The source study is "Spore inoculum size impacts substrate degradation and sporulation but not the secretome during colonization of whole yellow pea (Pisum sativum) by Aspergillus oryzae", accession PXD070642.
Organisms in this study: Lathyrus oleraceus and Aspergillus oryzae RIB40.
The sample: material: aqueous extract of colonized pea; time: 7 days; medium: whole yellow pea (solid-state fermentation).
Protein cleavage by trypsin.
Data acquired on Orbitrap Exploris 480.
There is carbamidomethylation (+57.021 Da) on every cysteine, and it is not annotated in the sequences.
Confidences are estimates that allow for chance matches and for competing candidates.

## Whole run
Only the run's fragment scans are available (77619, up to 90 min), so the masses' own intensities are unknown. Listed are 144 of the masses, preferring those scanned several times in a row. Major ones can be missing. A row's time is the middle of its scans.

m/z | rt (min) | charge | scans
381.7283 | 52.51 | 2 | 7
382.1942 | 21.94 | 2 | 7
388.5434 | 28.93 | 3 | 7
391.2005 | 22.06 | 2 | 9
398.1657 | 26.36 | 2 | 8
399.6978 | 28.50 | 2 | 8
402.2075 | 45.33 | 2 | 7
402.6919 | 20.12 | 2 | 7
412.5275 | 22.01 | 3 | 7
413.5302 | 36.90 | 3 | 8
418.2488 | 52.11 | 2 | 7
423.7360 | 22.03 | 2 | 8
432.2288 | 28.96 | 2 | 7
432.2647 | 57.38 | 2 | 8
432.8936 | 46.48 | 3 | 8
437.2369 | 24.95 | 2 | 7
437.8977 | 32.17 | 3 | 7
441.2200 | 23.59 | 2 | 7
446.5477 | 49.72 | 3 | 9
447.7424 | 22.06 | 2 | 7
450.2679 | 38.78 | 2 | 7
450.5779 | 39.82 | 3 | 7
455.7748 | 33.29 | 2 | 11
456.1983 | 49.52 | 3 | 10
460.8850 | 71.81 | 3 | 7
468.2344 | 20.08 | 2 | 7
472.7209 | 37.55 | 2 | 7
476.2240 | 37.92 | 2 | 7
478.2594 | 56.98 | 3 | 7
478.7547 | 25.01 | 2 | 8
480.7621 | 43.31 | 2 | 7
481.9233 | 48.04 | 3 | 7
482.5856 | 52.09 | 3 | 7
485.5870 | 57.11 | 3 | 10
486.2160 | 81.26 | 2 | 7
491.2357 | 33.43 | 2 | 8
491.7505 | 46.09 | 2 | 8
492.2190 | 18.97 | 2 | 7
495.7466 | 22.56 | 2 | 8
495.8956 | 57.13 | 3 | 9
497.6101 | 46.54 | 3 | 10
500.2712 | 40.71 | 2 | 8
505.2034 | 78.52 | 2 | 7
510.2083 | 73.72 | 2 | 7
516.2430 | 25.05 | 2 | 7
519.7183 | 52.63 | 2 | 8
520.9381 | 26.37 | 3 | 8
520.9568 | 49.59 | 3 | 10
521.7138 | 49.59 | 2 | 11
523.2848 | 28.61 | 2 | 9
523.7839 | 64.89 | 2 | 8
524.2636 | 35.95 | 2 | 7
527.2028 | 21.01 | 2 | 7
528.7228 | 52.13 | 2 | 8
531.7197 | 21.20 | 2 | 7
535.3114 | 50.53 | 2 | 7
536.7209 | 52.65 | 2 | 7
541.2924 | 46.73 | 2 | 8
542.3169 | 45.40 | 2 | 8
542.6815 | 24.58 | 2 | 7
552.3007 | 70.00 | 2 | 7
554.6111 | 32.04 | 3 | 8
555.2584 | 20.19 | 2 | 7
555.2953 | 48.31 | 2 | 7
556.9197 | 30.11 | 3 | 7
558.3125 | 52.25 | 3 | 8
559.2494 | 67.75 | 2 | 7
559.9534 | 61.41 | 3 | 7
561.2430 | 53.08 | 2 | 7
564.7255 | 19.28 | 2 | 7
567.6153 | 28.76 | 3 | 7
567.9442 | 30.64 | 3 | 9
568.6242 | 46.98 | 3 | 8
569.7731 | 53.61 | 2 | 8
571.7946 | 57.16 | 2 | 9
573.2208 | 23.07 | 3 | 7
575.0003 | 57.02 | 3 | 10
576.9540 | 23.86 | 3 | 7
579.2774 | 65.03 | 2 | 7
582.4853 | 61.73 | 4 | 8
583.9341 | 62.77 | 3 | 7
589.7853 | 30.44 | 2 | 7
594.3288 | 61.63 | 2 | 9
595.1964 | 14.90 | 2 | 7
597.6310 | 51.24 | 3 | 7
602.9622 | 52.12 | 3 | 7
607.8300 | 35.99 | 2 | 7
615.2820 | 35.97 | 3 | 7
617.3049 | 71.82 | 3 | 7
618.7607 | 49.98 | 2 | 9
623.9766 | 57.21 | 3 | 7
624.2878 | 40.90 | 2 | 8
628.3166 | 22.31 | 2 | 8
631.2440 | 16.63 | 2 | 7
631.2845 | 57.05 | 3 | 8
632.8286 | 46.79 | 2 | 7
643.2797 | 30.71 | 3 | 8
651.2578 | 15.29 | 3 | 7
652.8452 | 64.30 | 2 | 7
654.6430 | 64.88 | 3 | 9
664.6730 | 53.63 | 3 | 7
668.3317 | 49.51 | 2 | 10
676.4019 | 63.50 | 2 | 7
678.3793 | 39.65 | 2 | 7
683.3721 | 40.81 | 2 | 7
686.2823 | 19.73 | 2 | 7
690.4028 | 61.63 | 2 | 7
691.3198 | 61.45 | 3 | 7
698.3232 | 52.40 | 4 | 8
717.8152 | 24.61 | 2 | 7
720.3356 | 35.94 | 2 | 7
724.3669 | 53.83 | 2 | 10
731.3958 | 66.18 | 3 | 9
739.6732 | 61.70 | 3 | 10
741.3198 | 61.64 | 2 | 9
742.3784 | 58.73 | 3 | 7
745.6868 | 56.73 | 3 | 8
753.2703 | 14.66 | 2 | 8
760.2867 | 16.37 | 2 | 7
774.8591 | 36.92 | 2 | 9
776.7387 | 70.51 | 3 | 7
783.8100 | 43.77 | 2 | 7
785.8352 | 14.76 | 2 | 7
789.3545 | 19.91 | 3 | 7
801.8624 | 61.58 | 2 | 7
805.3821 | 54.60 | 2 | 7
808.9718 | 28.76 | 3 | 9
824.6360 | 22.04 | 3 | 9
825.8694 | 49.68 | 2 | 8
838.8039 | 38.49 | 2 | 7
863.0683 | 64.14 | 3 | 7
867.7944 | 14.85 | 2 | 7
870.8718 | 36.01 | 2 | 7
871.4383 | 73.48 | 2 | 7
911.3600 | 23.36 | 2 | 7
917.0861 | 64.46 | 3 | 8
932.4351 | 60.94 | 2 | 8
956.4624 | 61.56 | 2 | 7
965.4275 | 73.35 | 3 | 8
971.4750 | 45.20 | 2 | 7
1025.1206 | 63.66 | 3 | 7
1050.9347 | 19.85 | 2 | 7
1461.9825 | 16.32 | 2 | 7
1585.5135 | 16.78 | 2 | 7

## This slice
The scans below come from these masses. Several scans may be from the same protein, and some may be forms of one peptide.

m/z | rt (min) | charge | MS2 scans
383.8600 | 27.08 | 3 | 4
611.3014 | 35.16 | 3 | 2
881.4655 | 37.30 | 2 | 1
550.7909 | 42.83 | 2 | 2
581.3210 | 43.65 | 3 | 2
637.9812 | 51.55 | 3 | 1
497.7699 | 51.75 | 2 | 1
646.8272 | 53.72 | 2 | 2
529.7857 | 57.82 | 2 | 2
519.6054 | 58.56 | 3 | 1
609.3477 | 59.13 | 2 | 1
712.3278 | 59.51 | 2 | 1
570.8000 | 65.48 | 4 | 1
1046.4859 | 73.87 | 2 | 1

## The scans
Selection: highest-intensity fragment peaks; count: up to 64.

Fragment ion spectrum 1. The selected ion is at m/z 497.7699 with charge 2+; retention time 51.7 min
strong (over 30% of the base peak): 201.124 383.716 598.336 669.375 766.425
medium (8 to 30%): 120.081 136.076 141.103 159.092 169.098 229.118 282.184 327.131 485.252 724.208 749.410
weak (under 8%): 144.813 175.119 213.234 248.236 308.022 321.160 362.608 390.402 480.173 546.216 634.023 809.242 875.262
Best candidate: VEPALFYR
Match confidence: near certain, 99%
Runners-up: none
Protein: DNA, SC023 (AO090023000053, Q2UIH5)
Peaks accounted for: 120.081 [immonium F]; 136.076 [immonium Y]; 141.103 [int. PA-CO]; 169.098 [int. PA]; 175.119 [y1]; 201.124 [a2]; 229.118 [b2]; 282.184 [int. PAL]; 321.160 [y2-NH3]; 383.716 [y6++]; 485.252 [y3]; 598.336 [y4]; 669.375 [y5]; 766.425 [y6]

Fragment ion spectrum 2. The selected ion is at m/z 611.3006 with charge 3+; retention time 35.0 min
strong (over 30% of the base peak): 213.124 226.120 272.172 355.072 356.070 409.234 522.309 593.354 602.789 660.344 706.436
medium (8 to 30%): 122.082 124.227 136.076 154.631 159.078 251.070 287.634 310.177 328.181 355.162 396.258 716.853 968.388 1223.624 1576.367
Best candidate: TGPQEPSGENELALHPR
Match confidence: very likely, 90%
Runners-up: none
Protein: DNA, SC005 (AO090005000698, Q2URT3)
Peaks accounted for: 159.078 [b2]; 272.172 [y2]; 355.162 [int. PQE]; 409.234 [y3]; 522.309 [y4]; 593.354 [y5]; 660.344 [y12++]; 706.436 [y6]

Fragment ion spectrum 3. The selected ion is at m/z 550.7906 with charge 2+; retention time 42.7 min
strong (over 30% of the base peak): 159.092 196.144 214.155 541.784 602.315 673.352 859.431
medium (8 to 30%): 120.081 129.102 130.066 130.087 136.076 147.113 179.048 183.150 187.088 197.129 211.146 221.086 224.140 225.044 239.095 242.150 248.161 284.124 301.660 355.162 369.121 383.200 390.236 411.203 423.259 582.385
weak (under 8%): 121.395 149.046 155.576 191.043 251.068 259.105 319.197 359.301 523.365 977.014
Best candidate: QLWAPDAATK
Match confidence: near certain, 99%
Runners-up: none
Protein: DNA, SC005 (AO090005000698, Q2URT3)
Peaks accounted for: 129.102 [y1-H2O]; 130.087 [y1-NH3]; 147.113 [y1]; 159.092 [immonium W]; 214.155 [a2]; 224.140 [b2-H2O]; 242.150 [b2]; 248.161 [y2]; 284.124 [int. APD]; 301.660 [y6++]; 319.197 [y3]; 355.162 [int. APDA]; 390.236 [y4]; 411.203 [b3-NH3]; 541.784 [precursor-H2O++]; 602.315 [y6]; 673.352 [y7]; 859.431 [y8]

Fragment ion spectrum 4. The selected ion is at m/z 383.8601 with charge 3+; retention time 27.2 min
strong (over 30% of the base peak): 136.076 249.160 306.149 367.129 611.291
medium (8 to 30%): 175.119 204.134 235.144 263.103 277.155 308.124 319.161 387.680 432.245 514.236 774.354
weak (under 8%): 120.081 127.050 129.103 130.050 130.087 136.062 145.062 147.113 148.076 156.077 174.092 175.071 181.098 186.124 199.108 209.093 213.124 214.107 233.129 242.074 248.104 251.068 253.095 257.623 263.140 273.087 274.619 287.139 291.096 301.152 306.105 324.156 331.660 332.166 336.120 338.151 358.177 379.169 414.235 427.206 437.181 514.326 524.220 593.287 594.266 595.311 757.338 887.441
Best candidate: VYIYPSHDR
Match confidence: near certain, 99%
Runners-up: none
Protein: DNA, SC005 (AO090005000698, Q2URT3)
Peaks accounted for: 136.076 [immonium Y]; 175.119 [y1]; 214.107 [y3++]; 235.144 [a2]; 249.160 [int. YI-CO]; 253.095 [int. HD]; 257.623 [y4++]; 263.140 [b2]; 277.155 [int. YI]; 306.149 [y5++]; 379.169 [y6-NH3++]; 387.680 [y6++]; 427.206 [y3]; 437.181 [int. PSHD]; 514.236 [y4]; 594.266 [y5-NH3]; 611.291 [y5]; 774.354 [y6]; 887.441 [y7]

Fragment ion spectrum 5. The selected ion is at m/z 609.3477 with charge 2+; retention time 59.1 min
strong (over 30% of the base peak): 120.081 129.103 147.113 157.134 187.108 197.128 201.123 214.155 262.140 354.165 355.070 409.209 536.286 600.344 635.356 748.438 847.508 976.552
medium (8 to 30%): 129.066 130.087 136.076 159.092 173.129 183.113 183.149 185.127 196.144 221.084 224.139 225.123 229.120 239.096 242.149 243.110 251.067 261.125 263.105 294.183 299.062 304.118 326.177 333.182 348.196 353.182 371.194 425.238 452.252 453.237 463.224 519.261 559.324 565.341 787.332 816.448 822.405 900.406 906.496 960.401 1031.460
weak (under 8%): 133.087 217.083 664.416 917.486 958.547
Best candidate: QLEVLVNQFK
Match confidence: near certain, 99%
Runners-up: none
Protein: DNA, SC023 (AO090023000053, Q2UIH5)
Peaks accounted for: 120.081 [immonium F]; 129.103 [y1-H2O]; 130.087 [y1-NH3]; 147.113 [y1]; 201.123 [int. EV-CO]; 214.155 [a2]; 224.139 [b2-H2O]; 225.123 [b2-NH3]; 229.120 [int. EV]; 242.149 [b2]; 243.110 [int. NQ]; 294.183 [y2]; 353.182 [b3-H2O]; 354.165 [b3-NH3]; 371.194 [b3]; 452.252 [b4-H2O]; 453.237 [b4-NH3]; 519.261 [y4-NH3]; 536.286 [y4]; 565.341 [b5-H2O]; 600.344 [precursor-H2O++]; 635.356 [y5]; 748.438 [y6]; 847.508 [y7]; 958.547 [y8-H2O]; 976.552 [y8]

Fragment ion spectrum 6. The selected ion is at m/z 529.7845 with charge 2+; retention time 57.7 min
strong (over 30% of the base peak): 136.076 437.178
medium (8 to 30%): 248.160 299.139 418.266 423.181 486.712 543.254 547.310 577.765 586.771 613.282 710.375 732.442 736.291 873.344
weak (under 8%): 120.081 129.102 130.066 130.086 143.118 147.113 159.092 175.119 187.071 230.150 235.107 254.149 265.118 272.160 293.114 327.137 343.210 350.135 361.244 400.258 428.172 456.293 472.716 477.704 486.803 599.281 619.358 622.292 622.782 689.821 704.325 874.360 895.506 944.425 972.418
Best candidate: YYLYLPAR
Match confidence: near certain, 99%
Runners-up: none
Protein: DNA, SC005 (AO090005000698, Q2URT3)
Peaks accounted for: 136.076 [immonium Y]; 175.119 [y1]; 299.139 [a2]; 327.137 [b2]; 343.210 [y3]; 456.293 [y4]; 619.358 [y5]; 732.442 [y6]; 895.506 [y7]
Likely also present: DRGEYDHVISAYYEGLTK/4 at m/z 529.75, with 147.113 [y1]; 248.160 [y2]; 361.244 [y3]; 418.266 [y4]; 547.310 [y5]; 710.375 [y6]; 736.291 [b6]; 972.418 [b8]

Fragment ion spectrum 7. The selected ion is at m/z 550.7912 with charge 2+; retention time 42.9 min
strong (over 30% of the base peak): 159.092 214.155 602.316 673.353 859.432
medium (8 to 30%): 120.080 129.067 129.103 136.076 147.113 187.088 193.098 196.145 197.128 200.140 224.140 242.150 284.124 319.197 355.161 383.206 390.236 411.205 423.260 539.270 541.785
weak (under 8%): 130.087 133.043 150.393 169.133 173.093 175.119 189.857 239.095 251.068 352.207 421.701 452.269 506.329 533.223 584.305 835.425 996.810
Same precursor as scan 3 and at about the same time. The peaks in common include scan 3's b2, y1, y3, y4, y6, y7 and y8.
Best candidate: QLWAPDAATK
Match confidence: near certain, 99%
Runners-up: none
Protein: DNA, SC005 (AO090005000698, Q2URT3)
Peaks accounted for: 129.103 [y1-H2O]; 130.087 [y1-NH3]; 147.113 [y1]; 159.092 [immonium W]; 173.093 [int. AT]; 214.155 [a2]; 224.140 [b2-H2O]; 242.150 [b2]; 284.124 [int. APD]; 319.197 [y3]; 355.161 [int. APDA]; 390.236 [y4]; 411.205 [b3-NH3]; 541.785 [precursor-H2O++]; 584.305 [y6-H2O]; 602.316 [y6]; 673.353 [y7]; 859.432 [y8]

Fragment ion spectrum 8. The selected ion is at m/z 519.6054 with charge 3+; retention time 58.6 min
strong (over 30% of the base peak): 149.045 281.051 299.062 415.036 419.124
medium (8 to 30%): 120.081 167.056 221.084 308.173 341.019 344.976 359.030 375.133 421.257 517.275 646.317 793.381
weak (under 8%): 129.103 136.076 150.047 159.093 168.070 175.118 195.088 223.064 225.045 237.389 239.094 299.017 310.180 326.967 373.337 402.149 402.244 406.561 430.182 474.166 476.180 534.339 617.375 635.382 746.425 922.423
Best candidate: GHILLTEFEDQVR
Match confidence: near certain, 99%
Runners-up: none
Protein: DNA, SC023 (AO090023000053, Q2UIH5)
Peaks accounted for: 120.081 [immonium F]; 175.118 [y1]; 195.088 [b2]; 308.173 [b3]; 402.244 [y3]; 421.257 [b4]; 517.275 [y4]; 534.339 [b5]; 617.375 [b6-H2O]; 635.382 [b6]; 646.317 [y5]; 746.425 [b7-H2O]; 793.381 [y6]; 922.423 [y7]

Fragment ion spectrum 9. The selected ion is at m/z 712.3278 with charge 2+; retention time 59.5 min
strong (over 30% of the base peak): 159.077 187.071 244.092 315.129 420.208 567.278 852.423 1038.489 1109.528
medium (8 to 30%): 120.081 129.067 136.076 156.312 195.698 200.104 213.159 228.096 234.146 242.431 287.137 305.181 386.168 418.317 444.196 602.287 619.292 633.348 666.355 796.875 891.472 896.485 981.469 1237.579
Best candidate: DAGAAGEWVFDASK
Match confidence: near certain, 99%
Runners-up: none
Protein: DNA, SC005 (AO090005000698, Q2URT3)
Peaks accounted for: 120.081 [immonium F]; 129.067 [int. AG]; 159.077 [a2]; 187.071 [b2]; 200.104 [int. AGA]; 234.146 [y2]; 244.092 [b3]; 287.137 [a4]; 305.181 [y3]; 315.129 [b4]; 386.168 [b5]; 420.208 [y4]; 567.278 [y5]; 619.292 [y12++]; 666.355 [y6]; 852.423 [y7]; 981.469 [y8]; 1038.489 [y9]; 1109.528 [y10]; 1237.579 [y12]

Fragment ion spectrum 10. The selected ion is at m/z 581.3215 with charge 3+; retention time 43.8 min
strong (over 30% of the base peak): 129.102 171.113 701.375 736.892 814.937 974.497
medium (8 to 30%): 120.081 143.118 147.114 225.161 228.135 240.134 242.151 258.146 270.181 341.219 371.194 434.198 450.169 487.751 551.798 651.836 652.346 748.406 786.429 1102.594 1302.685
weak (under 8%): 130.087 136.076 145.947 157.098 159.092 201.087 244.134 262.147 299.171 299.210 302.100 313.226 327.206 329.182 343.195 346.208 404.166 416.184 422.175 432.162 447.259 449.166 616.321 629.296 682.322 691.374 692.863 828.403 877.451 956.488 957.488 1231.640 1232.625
Best candidate: IGVAVAEKPEGPFTAQK
Match confidence: near certain, 99%
Runners-up: none
Protein: DNA, SC005 (AO090005000698, Q2URT3)
Peaks accounted for: 120.081 [immonium F]; 129.102 [y1-H2O]; 130.087 [y1-NH3]; 143.118 [a2]; 147.114 [y1]; 157.098 [int. GV]; 171.113 [b2]; 201.087 [int. AE]; 228.135 [int. GVA]; 242.151 [int. AVA]; 258.146 [y2-NH3]; 270.181 [b3]; 313.226 [a4]; 327.206 [int. GVAV]; 329.182 [y3-NH3]; 341.219 [b4]; 346.208 [y3]; 371.194 [int. AVAE]; 447.259 [y4]; 487.751 [y9++]; 551.798 [y10++]; 616.321 [y11++]; 629.296 [int. PEGPFT]; 651.836 [y12++]; 691.374 [y6]; 692.863 [y13-NH3++]; 701.375 [y13++]; 736.892 [y14++]; 748.406 [y7]; 786.429 [y15++]; 814.937 [y16++]; 877.451 [y8]; 956.488 [y9-H2O]; 957.488 [y9-H2O iso1]; 974.497 [y9]; 1102.594 [y10]; 1231.640 [y11]; 1302.685 [y12]

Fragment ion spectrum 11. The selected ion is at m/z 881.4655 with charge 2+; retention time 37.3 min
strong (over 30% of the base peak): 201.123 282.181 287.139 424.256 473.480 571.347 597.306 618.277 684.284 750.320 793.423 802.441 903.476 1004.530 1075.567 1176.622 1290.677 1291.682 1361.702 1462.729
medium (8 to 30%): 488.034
Best candidate: VTVTANTATTSGSPVEVK
Match confidence: near certain, 99%
Runners-up: none
Protein: DNA, SC023 (AO090023000053, Q2UIH5)
Peaks accounted for: 201.123 [b2]; 282.181 [b3-H2O]; 287.139 [int. TAN]; 571.347 [y5]; 802.441 [y8]; 903.476 [y9]; 1004.530 [y10]; 1075.567 [y11]; 1176.622 [y12]; 1290.677 [y13]; 1291.682 [y13 iso1]; 1361.702 [y14]; 1462.729 [y15]

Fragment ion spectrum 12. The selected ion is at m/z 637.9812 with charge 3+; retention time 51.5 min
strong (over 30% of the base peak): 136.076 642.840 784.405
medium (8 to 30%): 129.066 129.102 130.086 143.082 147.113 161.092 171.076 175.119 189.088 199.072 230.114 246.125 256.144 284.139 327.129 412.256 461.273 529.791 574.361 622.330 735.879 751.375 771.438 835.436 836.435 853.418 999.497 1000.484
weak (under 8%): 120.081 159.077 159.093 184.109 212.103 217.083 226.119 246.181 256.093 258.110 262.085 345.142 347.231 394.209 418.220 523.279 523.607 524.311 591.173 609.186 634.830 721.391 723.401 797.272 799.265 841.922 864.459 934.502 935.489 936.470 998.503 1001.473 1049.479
Best candidate: AGTDPWPEYPRPQLER
Match confidence: very likely, 90%
Runners-up: none
Protein: DNA, SC023 (AO090023000053, Q2UIH5)
Peaks accounted for: 129.066 [b2]; 136.076 [immonium Y]; 159.077 [int. GT]; 159.093 [immonium W]; 175.119 [y1]; 189.088 [int. TD-CO]; 199.072 [int. TD-H2O]; 212.103 [b3-H2O]; 217.083 [int. TD]; 226.119 [int. PQ]; 230.114 [b3]; 256.144 [int. PW-CO]; 284.139 [int. PW]; 327.129 [b4-H2O]; 345.142 [b4]; 529.791 [y8++]; 642.840 [y10++]; 735.879 [y11++]; 784.405 [y12++]; 841.922 [y13++]

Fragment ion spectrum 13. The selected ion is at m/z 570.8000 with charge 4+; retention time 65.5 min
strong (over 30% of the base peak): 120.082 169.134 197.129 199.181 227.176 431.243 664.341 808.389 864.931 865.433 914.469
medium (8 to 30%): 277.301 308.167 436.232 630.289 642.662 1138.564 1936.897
Best candidate: ILEPVLGW[Dioxidation]TTHHSIVEFGGR
Match confidence: long shot, 35%
Runners-up: anything else (likely, 65%)
Protein: DNA, SC005 (AO090005000698, Q2URT3), if the peptide is right
Peaks accounted for: 120.082 [immonium F]; 169.134 [int. PV-CO]; 197.129 [int. PV]; 199.181 [a2]; 227.176 [b2]; 436.232 [y4]; 664.341 [y6]; 808.389 [y14++]; 864.931 [y15++]; 865.433 [y15++ iso1]; 914.469 [y16++]; 1138.564 [y10]

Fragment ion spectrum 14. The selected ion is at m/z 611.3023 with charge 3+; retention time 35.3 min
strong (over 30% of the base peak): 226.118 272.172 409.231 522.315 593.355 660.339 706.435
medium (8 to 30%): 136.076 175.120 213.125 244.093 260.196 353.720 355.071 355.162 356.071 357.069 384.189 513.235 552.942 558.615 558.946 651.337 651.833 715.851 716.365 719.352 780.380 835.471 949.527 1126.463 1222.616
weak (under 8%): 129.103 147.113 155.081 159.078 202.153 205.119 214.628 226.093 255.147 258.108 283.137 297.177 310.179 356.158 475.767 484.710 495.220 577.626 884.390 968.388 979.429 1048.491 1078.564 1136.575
Same precursor as scan 2 and at about the same time. The peaks in common include that scan's b2, y2, y3, y4, y5, y6 and y12++.
Best candidate: TGPQEPSGENELALHPR
Match confidence: near certain, 99%
Runners-up: none
Protein: DNA, SC005 (AO090005000698, Q2URT3)
Peaks accounted for: 155.081 [int. GP]; 159.078 [b2]; 175.120 [y1]; 205.119 [y3++]; 226.118 [int. PQ]; 244.093 [int. EN]; 255.147 [y2-NH3]; 258.108 [int. QE]; 272.172 [y2]; 297.177 [y5++]; 353.720 [y6++]; 355.162 [int. PQE]; 384.189 [b4]; 409.231 [y3]; 495.220 [b5-H2O]; 513.235 [b5]; 522.315 [y4]; 558.615 [y15+++]; 558.946 [y15+++ iso1]; 593.355 [y5]; 651.337 [y12-H2O++]; 651.833 [y12-NH3++]; 660.339 [y12++]; 706.435 [y6]; 715.851 [y13-H2O++]; 780.380 [y14-NH3++]; 835.471 [y7]; 949.527 [y8]; 979.429 [b10-H2O]; 1078.564 [y9]; 1126.463 [b11]; 1222.616 [y11]

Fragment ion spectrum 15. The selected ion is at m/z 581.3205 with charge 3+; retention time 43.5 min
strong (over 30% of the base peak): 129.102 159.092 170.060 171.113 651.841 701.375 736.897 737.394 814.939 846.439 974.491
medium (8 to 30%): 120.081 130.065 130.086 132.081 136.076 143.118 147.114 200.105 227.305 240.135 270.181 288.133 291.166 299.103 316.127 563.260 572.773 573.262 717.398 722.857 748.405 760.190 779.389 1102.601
The same precursor as scan 10 and at about the same time. The peaks in common include scan 10's y1, y7, y9, y10, y12++, y13++, y14++ and y16++.
Best candidate: IGVAVAEKPEGPFTAQK
Match confidence: near certain, 99%
Runners-up: none
Protein: DNA, SC005 (AO090005000698, Q2URT3)
Peaks accounted for: 120.081 [immonium F]; 129.102 [y1-H2O]; 130.086 [y1-NH3]; 143.118 [a2]; 147.114 [y1]; 171.113 [b2]; 200.105 [int. AQ]; 270.181 [b3]; 651.841 [y12++]; 701.375 [y13++]; 736.897 [y14++]; 737.394 [y14++ iso1]; 748.405 [y7]; 814.939 [y16++]; 974.491 [y9]; 1102.601 [y10]

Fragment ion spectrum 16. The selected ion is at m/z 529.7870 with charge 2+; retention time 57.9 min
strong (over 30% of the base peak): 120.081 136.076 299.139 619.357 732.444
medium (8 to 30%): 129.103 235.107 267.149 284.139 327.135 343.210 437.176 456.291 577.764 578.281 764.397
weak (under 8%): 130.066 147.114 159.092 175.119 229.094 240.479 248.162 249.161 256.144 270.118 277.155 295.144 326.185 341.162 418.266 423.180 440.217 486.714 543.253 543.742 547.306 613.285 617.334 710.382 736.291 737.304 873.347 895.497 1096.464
Same precursor as scan 6 and at about the same time. The peaks in common include that scan's b2, y1, y3, y4, y5, y6 and y7.
Best candidate: YYLYLPAR
Match confidence: near certain, 99%
Runners-up: none
Protein: DNA, SC005 (AO090005000698, Q2URT3)
Peaks accounted for: 136.076 [immonium Y]; 175.119 [y1]; 249.161 [int. YL-CO]; 277.155 [int. YL]; 299.139 [a2]; 326.185 [y3-NH3]; 327.135 [b2]; 343.210 [y3]; 440.217 [b3]; 456.291 [y4]; 619.357 [y5]; 732.444 [y6]; 895.497 [y7]
Likely also present: DRGEYDHVISAYYEGLTK/4 at m/z 529.75, with 147.114 [y1]; 248.162 [y2]; 418.266 [y4]; 547.306 [y5]; 736.291 [b6]; 873.347 [b7]

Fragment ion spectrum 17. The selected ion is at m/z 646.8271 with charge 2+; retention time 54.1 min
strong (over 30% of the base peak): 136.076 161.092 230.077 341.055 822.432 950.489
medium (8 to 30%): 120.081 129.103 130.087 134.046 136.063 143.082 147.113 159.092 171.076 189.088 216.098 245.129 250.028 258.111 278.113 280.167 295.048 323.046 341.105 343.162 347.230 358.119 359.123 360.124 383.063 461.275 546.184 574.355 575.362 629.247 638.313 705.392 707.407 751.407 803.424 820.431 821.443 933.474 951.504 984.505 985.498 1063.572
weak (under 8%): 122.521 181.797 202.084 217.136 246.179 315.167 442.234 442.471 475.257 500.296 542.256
Best candidate: NDIQALYDAAAK
Match confidence: near certain, 99%
Runners-up: none
Protein: DNA, SC023 (AO090023000053, Q2UIH5)
Peaks accounted for: 129.103 [y1-H2O]; 130.087 [y1-NH3]; 136.076 [immonium Y]; 143.082 [int. AA]; 147.113 [y1]; 202.084 [a2]; 230.077 [b2]; 258.111 [int. DAA]; 315.167 [a3]; 343.162 [b3]; 475.257 [y5]; 542.256 [b5]; 638.313 [y6]; 751.407 [y7]; 822.432 [y8]; 933.474 [y9-NH3]; 950.489 [y9]; 1063.572 [y10]

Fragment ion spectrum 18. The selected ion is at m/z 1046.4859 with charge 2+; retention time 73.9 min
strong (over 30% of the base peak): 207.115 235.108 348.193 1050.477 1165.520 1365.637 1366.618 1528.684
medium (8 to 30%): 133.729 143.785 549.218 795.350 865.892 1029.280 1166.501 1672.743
Best candidate: SFIAGSYSIDPASFVDDDGK via the M+1 peak
Match confidence: very likely, 90%
Runners-up: none
Protein: DNA, SC005 (AO090005000698, Q2URT3)
Peaks accounted for: 207.115 [a2]; 235.108 [b2]; 348.193 [b3]; 549.218 [y5]; 795.350 [y7]; 1050.477 [y10]; 1365.637 [y13]; 1528.684 [y14]; 1672.743 [y16]

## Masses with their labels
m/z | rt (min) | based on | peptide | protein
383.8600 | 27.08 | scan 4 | VYIYPSHDR | DNA, SC005 (Q2URT3)
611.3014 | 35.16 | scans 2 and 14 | TGPQEPSGENELALHPR | DNA, SC005 (Q2URT3)
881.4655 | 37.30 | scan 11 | VTVTANTATTSGSPVEVK | DNA, SC023 (Q2UIH5)
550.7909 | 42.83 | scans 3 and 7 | QLWAPDAATK | DNA, SC005 (Q2URT3)
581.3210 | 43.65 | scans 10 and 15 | IGVAVAEKPEGPFTAQK | DNA, SC005 (Q2URT3)
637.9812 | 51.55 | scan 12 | AGTDPWPEYPRPQLER | DNA, SC023 (Q2UIH5)
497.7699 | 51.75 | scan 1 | VEPALFYR | DNA, SC023 (Q2UIH5)
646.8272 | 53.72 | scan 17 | NDIQALYDAAAK | DNA, SC023 (Q2UIH5)
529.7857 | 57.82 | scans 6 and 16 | YYLYLPAR | DNA, SC005 (Q2URT3)
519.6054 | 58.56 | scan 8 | GHILLTEFEDQVR | DNA, SC023 (Q2UIH5)
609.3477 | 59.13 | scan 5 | QLEVLVNQFK | DNA, SC023 (Q2UIH5)
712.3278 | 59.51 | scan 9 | DAGAAGEWVFDASK | DNA, SC005 (Q2URT3)
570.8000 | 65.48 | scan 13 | ILEPVLGW[Dioxidation]TTHHSIVEFGGR (only a guess) | DNA, SC005 (Q2URT3), if the peptide is right
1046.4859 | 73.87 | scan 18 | SFIAGSYSIDPASFVDDDGK via the M+1 peak | DNA, SC005 (Q2URT3)

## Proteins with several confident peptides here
- Scans 1, 5, 8, 11, 12 and 17: 6 peptides of DNA, SC023 (AO090023000053, Q2UIH5). These scans cover residues 64-79, 259-276, 396-403, 446-455, 582-594 and 633-644 of its 653 residues.
- Scans 2, 3, 4, 6, 7, 9, 10, 14, 15, 16 and 18: 7 peptides of DNA, SC005 (AO090005000698, Q2URT3). These scans cover residues 26-34, 82-91, 95-102, 110-146 and 165-195 of its 332 residues. Scan 13 may belong here too.